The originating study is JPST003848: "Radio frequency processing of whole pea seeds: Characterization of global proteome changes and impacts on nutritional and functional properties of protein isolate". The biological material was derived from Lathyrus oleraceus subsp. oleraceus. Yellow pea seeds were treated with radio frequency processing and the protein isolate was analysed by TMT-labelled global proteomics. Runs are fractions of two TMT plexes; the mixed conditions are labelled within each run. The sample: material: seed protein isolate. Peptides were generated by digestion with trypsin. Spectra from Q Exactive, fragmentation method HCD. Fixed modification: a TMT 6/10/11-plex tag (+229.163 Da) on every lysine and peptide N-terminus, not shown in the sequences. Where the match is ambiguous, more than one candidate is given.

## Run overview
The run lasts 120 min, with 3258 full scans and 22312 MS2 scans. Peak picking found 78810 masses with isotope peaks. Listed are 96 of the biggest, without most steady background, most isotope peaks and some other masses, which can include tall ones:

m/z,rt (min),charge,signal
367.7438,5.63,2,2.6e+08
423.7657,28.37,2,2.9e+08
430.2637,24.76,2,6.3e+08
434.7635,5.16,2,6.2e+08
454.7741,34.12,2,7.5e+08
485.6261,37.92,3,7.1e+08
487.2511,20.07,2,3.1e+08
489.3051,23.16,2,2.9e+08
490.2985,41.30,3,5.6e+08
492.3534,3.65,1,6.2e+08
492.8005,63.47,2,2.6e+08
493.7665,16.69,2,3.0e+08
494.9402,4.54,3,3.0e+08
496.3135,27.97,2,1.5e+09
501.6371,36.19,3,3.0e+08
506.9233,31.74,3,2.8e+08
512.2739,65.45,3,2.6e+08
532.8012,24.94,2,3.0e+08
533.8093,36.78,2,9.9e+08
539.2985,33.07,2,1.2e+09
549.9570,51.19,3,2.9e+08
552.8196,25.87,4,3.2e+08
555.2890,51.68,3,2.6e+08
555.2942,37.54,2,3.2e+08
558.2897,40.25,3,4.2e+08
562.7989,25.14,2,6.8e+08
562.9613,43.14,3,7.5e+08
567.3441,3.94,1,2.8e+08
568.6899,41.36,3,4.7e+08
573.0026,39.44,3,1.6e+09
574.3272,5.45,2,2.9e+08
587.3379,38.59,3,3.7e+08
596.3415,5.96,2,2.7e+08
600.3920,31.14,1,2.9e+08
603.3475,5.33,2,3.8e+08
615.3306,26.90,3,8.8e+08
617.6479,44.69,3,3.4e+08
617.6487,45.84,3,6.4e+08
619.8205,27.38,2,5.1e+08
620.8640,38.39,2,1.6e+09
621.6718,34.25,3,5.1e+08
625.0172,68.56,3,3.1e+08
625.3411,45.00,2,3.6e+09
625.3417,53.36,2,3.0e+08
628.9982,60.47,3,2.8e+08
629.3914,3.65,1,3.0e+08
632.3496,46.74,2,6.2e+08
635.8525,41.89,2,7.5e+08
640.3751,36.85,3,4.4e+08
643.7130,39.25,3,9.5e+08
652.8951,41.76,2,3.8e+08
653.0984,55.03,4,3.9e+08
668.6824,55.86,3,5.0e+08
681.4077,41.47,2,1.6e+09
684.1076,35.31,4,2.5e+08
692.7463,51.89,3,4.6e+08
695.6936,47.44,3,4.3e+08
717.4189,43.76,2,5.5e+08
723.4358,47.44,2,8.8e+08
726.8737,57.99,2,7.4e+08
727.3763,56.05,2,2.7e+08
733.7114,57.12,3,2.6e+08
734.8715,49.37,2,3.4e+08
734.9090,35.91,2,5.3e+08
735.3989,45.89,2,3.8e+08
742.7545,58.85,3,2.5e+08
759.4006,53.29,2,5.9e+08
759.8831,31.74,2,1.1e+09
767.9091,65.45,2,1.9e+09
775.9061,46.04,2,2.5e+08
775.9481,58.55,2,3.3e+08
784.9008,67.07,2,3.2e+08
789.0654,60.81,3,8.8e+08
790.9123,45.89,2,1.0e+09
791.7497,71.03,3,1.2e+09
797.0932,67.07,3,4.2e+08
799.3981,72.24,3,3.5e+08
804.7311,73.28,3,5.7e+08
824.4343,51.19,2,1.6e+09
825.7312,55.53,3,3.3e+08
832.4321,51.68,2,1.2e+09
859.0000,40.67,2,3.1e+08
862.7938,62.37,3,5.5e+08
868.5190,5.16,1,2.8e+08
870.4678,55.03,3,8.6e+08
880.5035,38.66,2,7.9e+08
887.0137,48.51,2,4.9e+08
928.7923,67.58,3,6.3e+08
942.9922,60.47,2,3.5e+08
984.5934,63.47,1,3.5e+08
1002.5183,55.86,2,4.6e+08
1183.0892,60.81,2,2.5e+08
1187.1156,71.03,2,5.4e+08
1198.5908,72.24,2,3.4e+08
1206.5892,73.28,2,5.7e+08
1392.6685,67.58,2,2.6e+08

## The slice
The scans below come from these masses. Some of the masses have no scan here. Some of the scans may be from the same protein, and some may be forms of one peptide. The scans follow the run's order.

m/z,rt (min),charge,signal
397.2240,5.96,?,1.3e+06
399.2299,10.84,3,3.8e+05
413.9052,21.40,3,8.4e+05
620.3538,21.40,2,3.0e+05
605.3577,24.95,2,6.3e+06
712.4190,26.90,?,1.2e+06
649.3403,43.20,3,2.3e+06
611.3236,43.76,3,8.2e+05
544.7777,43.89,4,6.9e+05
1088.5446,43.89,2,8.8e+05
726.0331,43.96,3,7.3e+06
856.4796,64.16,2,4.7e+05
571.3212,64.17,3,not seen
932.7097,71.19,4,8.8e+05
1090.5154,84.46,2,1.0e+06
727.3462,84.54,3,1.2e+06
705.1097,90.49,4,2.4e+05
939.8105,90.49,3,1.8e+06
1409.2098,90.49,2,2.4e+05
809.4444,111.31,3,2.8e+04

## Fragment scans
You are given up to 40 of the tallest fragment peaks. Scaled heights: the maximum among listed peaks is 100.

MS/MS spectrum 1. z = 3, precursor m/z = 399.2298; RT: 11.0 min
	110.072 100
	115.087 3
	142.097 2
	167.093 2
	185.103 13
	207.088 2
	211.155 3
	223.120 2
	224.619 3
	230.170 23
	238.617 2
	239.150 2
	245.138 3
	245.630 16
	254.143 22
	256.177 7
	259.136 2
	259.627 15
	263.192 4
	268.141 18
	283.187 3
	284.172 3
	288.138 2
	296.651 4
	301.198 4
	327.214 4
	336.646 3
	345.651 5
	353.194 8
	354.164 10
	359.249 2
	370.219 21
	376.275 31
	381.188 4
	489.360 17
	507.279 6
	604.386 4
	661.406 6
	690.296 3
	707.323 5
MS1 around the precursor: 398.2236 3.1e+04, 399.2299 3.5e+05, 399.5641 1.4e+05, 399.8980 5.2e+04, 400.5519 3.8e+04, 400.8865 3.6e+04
Interpretation: M(ox)ASDGIK (low, 45%); M(ox)ASGDIK (very low, 5%); none of these (low, 50%)
The peaks leave doubt about the order of one residue pair.
From: Methyltransferase type 11 domain-containing protein (KIW84_071896, A0A9D4ZTP4), if the peptide is right
Marked peaks under the best match:
m/z 376.275: y1
m/z 489.360: y2
m/z 661.406: y4
m/z 707.323: b5
m/z 359.249: y1-NH3
m/z 507.279: a3
m/z 230.170: whole tag

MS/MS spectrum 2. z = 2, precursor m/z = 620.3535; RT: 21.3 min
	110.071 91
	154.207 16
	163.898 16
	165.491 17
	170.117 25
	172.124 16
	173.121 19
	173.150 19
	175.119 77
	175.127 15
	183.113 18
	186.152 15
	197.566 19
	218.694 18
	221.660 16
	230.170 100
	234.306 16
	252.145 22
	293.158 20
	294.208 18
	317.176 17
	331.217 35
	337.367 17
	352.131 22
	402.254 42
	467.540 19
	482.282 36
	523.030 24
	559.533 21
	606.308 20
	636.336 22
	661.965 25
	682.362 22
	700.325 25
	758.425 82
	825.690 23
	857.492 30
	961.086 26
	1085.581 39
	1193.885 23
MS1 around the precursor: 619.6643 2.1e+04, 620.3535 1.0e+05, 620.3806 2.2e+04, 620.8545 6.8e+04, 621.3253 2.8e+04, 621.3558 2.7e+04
Interpretation: TAVGAEVAHR (very high, 98%)
From: Mitochondrial porin (KIW84_011940, A0A9D5BGC6)
Marked peaks:
m/z 175.119: y1
m/z 482.282: y4
m/z 682.362: y6
m/z 331.217: b1
m/z 402.254: b2
m/z 758.425: b6
m/z 857.492: b7
m/z 110.071: H immonium
m/z 230.170: whole tag

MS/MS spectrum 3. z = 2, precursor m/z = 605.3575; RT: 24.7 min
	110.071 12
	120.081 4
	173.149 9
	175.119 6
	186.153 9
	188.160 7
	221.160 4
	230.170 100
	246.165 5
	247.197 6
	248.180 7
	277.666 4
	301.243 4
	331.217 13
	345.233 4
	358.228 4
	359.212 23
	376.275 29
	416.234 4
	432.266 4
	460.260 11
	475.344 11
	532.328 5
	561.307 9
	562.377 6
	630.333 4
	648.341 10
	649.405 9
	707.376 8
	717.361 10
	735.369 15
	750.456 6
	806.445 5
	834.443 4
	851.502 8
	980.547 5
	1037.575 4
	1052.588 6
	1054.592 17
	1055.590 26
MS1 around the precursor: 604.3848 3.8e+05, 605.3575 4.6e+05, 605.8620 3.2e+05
Interpretation: ETTSSVK (very high, 99%)
From: Cytochrome P450 71A1 (KIW84_053466, A0A9D4WSV0)
Marked peaks:
m/z 376.275: y1
m/z 475.344: y2
m/z 562.377: y3
m/z 649.405: y4
m/z 750.456: y5
m/z 851.502: y6
m/z 359.212: b1
m/z 460.260: b2
m/z 561.307: b3
m/z 648.341: b4
m/z 735.369: b5
m/z 834.443: b6
m/z 630.333: b4-H2O
m/z 717.361: b5-H2O
m/z 331.217: a1
m/z 432.266: a2
m/z 707.376: a5
m/z 806.445: a6
m/z 230.170: whole tag

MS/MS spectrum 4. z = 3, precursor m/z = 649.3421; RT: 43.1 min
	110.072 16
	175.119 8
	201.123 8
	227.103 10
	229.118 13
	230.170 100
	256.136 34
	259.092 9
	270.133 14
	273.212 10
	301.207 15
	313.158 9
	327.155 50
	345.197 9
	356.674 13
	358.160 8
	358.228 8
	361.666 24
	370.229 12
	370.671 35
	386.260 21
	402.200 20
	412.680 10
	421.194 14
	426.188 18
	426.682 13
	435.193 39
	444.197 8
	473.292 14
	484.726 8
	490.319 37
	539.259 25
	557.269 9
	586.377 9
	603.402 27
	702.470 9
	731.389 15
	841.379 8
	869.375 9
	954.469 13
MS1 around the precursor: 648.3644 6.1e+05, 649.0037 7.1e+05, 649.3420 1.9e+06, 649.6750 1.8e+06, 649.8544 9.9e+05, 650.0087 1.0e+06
Interpretation: ACH(ox)NSEVEEVIKN (moderate, 75%); none of these (very low, 25%)
From: Seed trypsin/chymotrypsin inhibitor TI5-72 (TI572, Q41066) (or a close relative), if the peptide is right
Marked peaks:
m/z 490.319: y2
m/z 603.402: y3
m/z 702.470: y4
m/z 301.207: b1
m/z 557.269: b3
m/z 444.197: b6++
m/z 473.292: y2-NH3
m/z 586.377: y3-NH3
m/z 539.259: b3-H2O
m/z 270.133: b3-H2O++
m/z 327.155: b4-H2O++
m/z 370.671: b5-H2O++
m/z 869.375: b6-H2O
m/z 435.193: b6-H2O++
m/z 484.726: b7-H2O++
m/z 273.212: a1
m/z 201.123: internal-EV-CO
m/z 229.118: internal-EV
m/z 259.092: internal-EE
m/z 358.160: internal-EVE
m/z 110.072: H immonium
m/z 230.170: whole tag

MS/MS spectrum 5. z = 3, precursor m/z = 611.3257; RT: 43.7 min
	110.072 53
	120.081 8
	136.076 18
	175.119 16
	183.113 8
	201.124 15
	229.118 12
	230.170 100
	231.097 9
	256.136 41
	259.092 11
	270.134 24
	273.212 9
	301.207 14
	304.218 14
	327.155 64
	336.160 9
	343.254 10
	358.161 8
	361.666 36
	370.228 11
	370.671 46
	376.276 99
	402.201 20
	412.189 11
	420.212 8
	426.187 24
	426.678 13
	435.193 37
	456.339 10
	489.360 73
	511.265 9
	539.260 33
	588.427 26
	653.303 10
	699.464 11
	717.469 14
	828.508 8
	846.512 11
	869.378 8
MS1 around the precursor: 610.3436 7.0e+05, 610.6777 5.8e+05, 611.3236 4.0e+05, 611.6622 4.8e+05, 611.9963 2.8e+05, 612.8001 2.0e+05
Interpretation: ACH(ox)NSEVEEVIK (low, 50%); none of these (low, 50%)
From: Seed trypsin/chymotrypsin inhibitor TI5-72 (TI572, Q41066) (or a close relative), if the peptide is right
Marked peaks:
m/z 376.276: y1
m/z 489.360: y2
m/z 588.427: y3
m/z 717.469: y4
m/z 846.512: y5
m/z 301.207: b1
m/z 336.160: b4++
m/z 699.464: y4-H2O
m/z 828.508: y5-H2O
m/z 539.260: b3-H2O
m/z 270.134: b3-H2O++
m/z 653.303: b4-H2O
m/z 327.155: b4-H2O++
m/z 370.671: b5-H2O++
m/z 869.378: b6-H2O
m/z 435.193: b6-H2O++
m/z 273.212: a1
m/z 201.124: internal-EV-CO
m/z 229.118: internal-EV
m/z 231.097: internal-EE-CO
m/z 259.092: internal-EE
m/z 358.161: internal-EVE
m/z 110.072: H immonium
m/z 230.170: whole tag

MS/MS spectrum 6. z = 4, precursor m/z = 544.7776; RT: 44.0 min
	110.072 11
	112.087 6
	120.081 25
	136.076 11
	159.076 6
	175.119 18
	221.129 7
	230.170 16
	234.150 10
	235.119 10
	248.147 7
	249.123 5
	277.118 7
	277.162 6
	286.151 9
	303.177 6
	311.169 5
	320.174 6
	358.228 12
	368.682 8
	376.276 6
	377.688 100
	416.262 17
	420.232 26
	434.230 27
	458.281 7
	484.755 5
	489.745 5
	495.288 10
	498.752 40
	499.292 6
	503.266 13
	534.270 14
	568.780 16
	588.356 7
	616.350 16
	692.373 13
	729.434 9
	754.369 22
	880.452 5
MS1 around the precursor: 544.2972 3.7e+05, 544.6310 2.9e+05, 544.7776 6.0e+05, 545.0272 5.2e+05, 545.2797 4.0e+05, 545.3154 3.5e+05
Interpretation: QHSGDIEASAASTFEIQR (very high, 99%)
From: 60S acidic ribosomal protein P3 (KIW84_071542, A0A9D4ZW65)
Marked peaks:
m/z 175.119: y1
m/z 303.177: y2
m/z 416.262: y3
m/z 692.373: y5
m/z 880.452: y7
m/z 358.228: b1
m/z 495.288: b2
m/z 248.147: b2++
m/z 320.174: b4++
m/z 754.369: b5
m/z 377.688: b5++
m/z 434.230: b6++
m/z 498.752: b7++
m/z 534.270: b8++
m/z 286.151: y2-NH3
m/z 311.169: b4-H2O++
m/z 368.682: b5-H2O++
m/z 489.745: b7-H2O++
m/z 568.780: b9-H2O++
m/z 159.076: internal-AS
m/z 221.129: internal-TF-CO
m/z 249.123: internal-TF
m/z 277.118: internal-FE
m/z 110.072: H immonium
m/z 112.087: R-NH3 immonium
m/z 120.081: F immonium
m/z 230.170: whole tag

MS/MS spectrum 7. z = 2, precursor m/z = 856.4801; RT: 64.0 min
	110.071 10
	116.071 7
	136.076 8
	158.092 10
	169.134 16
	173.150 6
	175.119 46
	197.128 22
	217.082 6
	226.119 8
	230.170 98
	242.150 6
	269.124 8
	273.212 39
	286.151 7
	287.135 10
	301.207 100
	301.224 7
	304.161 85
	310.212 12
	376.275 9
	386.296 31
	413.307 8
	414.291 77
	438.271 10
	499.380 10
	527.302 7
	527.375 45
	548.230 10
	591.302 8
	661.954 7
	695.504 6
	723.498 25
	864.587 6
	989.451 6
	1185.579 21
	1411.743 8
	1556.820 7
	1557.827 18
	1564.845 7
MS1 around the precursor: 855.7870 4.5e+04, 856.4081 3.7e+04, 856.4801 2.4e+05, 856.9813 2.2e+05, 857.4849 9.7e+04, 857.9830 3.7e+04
Interpretation: AILPVLQAEEDER (very high, 99%)
From: NADH dehydrogenase [ubiquinone] 1 alpha subcomplex subunit 13 (KIW84_063502, A0A9D5A6W5)
Marked peaks:
m/z 175.119: y1
m/z 304.161: y2
m/z 548.230: y4
m/z 989.451: y8
m/z 1185.579: y10
m/z 1411.743: y12
m/z 301.207: b1
m/z 414.291: b2
m/z 527.375: b3
m/z 723.498: b5
m/z 158.092: y1-NH3
m/z 286.151: y2-H2O
m/z 287.135: y2-NH3
m/z 273.212: a1
m/z 386.296: a2
m/z 499.380: a3
m/z 695.504: a5
m/z 169.134: internal-PV-CO
m/z 197.128: internal-PV
m/z 242.150: internal-LQ
m/z 310.212: internal-LPV
m/z 438.271: internal-PVLQ
m/z 230.170: whole tag

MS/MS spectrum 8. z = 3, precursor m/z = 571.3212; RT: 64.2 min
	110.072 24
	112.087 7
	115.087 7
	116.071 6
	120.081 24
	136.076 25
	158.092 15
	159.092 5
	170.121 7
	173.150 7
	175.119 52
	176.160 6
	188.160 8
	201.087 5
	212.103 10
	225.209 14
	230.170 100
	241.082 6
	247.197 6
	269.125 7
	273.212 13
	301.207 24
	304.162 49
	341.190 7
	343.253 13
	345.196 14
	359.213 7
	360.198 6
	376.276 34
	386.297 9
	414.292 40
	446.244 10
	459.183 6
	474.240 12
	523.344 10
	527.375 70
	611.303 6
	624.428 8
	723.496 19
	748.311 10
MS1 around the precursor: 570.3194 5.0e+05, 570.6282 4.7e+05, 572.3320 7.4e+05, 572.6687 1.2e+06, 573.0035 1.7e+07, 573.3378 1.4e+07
The same neutral mass as scan 7, at another charge and at about the same time. Recurring here: that scan's b1, b2, b3, b5, y1 and y2.
Interpretation: AILPVLQAEEDER (very high, 99%)
From: NADH dehydrogenase [ubiquinone] 1 alpha subcomplex subunit 13 (KIW84_063502, A0A9D5A6W5)
Marked peaks:
m/z 175.119: y1
m/z 304.162: y2
m/z 748.311: y6
m/z 301.207: b1
m/z 414.292: b2
m/z 527.375: b3
m/z 624.428: b4
m/z 723.496: b5
m/z 158.092: y1-NH3
m/z 273.212: a1
m/z 386.297: a2
m/z 201.087: internal-AE
m/z 112.087: R-NH3 immonium
m/z 230.170: whole tag

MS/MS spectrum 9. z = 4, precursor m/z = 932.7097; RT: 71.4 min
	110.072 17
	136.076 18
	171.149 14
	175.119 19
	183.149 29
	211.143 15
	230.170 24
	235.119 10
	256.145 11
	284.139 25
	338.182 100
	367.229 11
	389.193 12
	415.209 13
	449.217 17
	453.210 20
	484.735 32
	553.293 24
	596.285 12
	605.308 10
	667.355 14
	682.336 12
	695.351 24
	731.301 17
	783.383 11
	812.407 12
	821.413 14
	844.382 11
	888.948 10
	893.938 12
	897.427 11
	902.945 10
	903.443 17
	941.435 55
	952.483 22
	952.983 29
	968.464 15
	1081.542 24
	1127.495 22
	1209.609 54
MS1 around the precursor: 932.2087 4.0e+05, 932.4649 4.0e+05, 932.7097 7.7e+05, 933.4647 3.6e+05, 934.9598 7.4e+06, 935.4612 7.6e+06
Interpretation: HADETNALQPPHTYVPWVVVDGEPLYDDYR picked at isotope +2 (very high, 99%)
From: Gamma-interferon-inducible lysosomal thiol reductase (KIW84_054388, A0A9D4WV69)
Marked peaks:
m/z 175.119: y1
m/z 338.182: y2
m/z 453.210: y3
m/z 731.301: y5
m/z 844.382: y6
m/z 941.435: y7
m/z 1127.495: y9
m/z 367.229: b1
m/z 553.293: b3
m/z 682.336: b4
m/z 783.383: b5
m/z 897.427: b6
m/z 449.217: b6++
m/z 968.464: b7
m/z 484.735: b7++
m/z 1081.542: b8
m/z 1209.609: b9
m/z 605.308: b9++
m/z 821.413: b13++
m/z 902.945: b14++
m/z 952.483: b15++
m/z 812.407: b13-H2O++
m/z 893.938: b14-H2O++
m/z 183.149: internal-PL-CO
m/z 211.143: internal-PL
m/z 235.119: internal-PH
m/z 256.145: internal-PW-CO
m/z 284.139: internal-PW
m/z 596.285: internal-PPHTY
m/z 695.351: internal-PPHTYV
m/z 110.072: H immonium
m/z 136.076: Y immonium
m/z 230.170: whole tag
m/z 903.443: b14++ M+1
m/z 952.983: b15++ M+1

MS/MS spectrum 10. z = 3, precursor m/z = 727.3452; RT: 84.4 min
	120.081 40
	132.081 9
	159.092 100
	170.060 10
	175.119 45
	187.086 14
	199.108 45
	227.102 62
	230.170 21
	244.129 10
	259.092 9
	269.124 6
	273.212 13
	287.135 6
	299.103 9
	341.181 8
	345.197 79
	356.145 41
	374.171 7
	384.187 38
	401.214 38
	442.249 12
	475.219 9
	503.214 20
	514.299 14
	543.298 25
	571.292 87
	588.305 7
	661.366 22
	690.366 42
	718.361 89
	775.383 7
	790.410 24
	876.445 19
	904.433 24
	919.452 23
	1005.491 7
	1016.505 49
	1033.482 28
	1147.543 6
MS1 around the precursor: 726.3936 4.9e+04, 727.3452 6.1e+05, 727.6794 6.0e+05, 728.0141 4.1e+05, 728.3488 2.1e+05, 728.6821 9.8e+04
Interpretation: DPEFWEMPEEFLPER (very high, 99%)
From: Cytochrome P450 71A1 (KIW84_053466, A0A9D4WSV0)
Marked peaks:
m/z 175.119: y1
m/z 401.214: y3
m/z 514.299: y4
m/z 661.366: y5
m/z 790.410: y6
m/z 919.452: y7
m/z 1016.505: y8
m/z 1147.543: y9
m/z 345.197: b1
m/z 442.249: b2
m/z 571.292: b3
m/z 718.361: b4
m/z 904.433: b5
m/z 1033.482: b6
m/z 287.135: y2-NH3
m/z 384.187: y3-NH3
m/z 543.298: a3
m/z 690.366: a4
m/z 876.445: a5
m/z 1005.491: a6
m/z 199.108: internal-PE-CO
m/z 227.102: internal-PE
m/z 259.092: internal-EE
m/z 356.145: internal-PEE
m/z 374.171: internal-PEF
m/z 503.214: internal-PEEF
m/z 120.081: F immonium
m/z 159.092: W immonium
m/z 230.170: whole tag

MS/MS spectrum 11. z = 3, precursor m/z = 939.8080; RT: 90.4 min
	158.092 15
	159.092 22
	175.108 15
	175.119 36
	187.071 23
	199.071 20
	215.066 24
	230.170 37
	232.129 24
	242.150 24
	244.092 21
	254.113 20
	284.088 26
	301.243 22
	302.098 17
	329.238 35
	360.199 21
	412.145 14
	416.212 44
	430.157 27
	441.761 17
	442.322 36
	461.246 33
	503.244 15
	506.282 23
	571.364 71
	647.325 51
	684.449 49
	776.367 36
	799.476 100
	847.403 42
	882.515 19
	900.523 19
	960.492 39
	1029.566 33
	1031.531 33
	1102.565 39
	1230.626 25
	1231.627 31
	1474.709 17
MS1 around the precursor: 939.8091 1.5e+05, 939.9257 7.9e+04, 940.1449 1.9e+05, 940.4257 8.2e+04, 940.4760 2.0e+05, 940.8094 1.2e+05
Interpretation: VLELDTESDGGEIQAALAEWTGQR (very high, 99%)
From: Glutaredoxin (KIW84_053388, A0A9D5AG68)
Marked peaks:
m/z 175.119: y1
m/z 360.199: y3
m/z 461.246: y4
m/z 647.325: y5
m/z 776.367: y6
m/z 847.403: y7
m/z 960.492: y8
m/z 1031.531: y9
m/z 1102.565: y10
m/z 1230.626: y11
m/z 329.238: b1
m/z 442.322: b2
m/z 571.364: b3
m/z 684.449: b4
m/z 799.476: b5
m/z 900.523: b6
m/z 1029.566: b7
m/z 1231.627: b9
m/z 1474.709: b12
m/z 158.092: y1-NH3
m/z 882.515: b6-H2O
m/z 301.243: a1
m/z 187.071: internal-GE
m/z 242.150: internal-IQ
m/z 244.092: internal-GGE
m/z 159.092: W immonium
m/z 230.170: whole tag

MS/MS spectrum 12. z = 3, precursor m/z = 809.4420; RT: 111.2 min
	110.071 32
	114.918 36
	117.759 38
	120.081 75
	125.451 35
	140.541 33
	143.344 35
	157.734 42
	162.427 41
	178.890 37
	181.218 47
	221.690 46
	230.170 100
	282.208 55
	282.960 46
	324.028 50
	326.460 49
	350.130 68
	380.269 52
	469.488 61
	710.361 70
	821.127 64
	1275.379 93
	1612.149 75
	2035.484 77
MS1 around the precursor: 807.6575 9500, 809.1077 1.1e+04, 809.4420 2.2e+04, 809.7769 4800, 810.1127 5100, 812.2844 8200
Interpretation: unknown

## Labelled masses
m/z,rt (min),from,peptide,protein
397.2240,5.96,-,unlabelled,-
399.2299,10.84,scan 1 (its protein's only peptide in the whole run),M(ox)ASDGIK (only a guess),"Methyltransferase type 11 domain-containing protein (A0A9D4ZTP4), if the peptide is right (rests on one peptide)"
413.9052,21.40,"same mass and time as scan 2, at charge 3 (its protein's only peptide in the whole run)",TAVGAEVAHR,Mitochondrial porin (A0A9D5BGC6) (rests on one peptide)
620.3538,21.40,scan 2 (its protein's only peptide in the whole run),TAVGAEVAHR,Mitochondrial porin (A0A9D5BGC6) (rests on one peptide)
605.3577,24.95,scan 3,ETTSSVK,Cytochrome P450 71A1 (A0A9D4WSV0)
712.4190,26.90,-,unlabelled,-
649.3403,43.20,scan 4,ACH(ox)NSEVEEVIKN (uncertain),"TI572 (or a close relative), if the peptide is right"
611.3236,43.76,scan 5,ACH(ox)NSEVEEVIK (only a guess),"TI572 (or a close relative), if the peptide is right"
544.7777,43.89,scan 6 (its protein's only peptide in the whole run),QHSGDIEASAASTFEIQR,60S acidic ribosomal protein P3 (A0A9D4ZW65) (rests on one peptide)
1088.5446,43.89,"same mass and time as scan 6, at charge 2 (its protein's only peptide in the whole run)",QHSGDIEASAASTFEIQR,60S acidic ribosomal protein P3 (A0A9D4ZW65) (rests on one peptide)
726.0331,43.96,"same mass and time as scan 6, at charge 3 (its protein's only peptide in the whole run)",QHSGDIEASAASTFEIQR,60S acidic ribosomal protein P3 (A0A9D4ZW65) (rests on one peptide)
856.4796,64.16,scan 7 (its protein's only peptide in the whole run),AILPVLQAEEDER,NADH dehydrogenase [ubiquinone] 1 alpha subcomplex subunit 13 (A0A9D5A6W5) (rests on one peptide)
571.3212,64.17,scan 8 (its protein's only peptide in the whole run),AILPVLQAEEDER,NADH dehydrogenase [ubiquinone] 1 alpha subcomplex subunit 13 (A0A9D5A6W5) (rests on one peptide)
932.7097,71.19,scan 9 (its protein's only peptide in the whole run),HADETNALQPPHTYVPWVVVDGEPLYDDYR picked at isotope +2,Gamma-interferon-inducible lysosomal thiol reductase (A0A9D4WV69) (rests on one peptide)
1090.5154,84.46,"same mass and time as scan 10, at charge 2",DPEFWEMPEEFLPER,Cytochrome P450 71A1 (A0A9D4WSV0)
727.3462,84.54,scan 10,DPEFWEMPEEFLPER,Cytochrome P450 71A1 (A0A9D4WSV0)
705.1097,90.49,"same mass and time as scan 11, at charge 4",VLELDTESDGGEIQAALAEWTGQR,Glutaredoxin (A0A9D5AG68)
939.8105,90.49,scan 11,VLELDTESDGGEIQAALAEWTGQR,Glutaredoxin (A0A9D5AG68)
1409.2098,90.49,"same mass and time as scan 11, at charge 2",VLELDTESDGGEIQAALAEWTGQR,Glutaredoxin (A0A9D5AG68)
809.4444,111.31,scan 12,unlabelled,-

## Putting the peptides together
- Scans 3 and 10: 2 peptides of Cytochrome P450 71A1 (KIW84_053466, A0A9D4WSV0). These scans cover residues 311-317 and 339-353 of its 442 residues.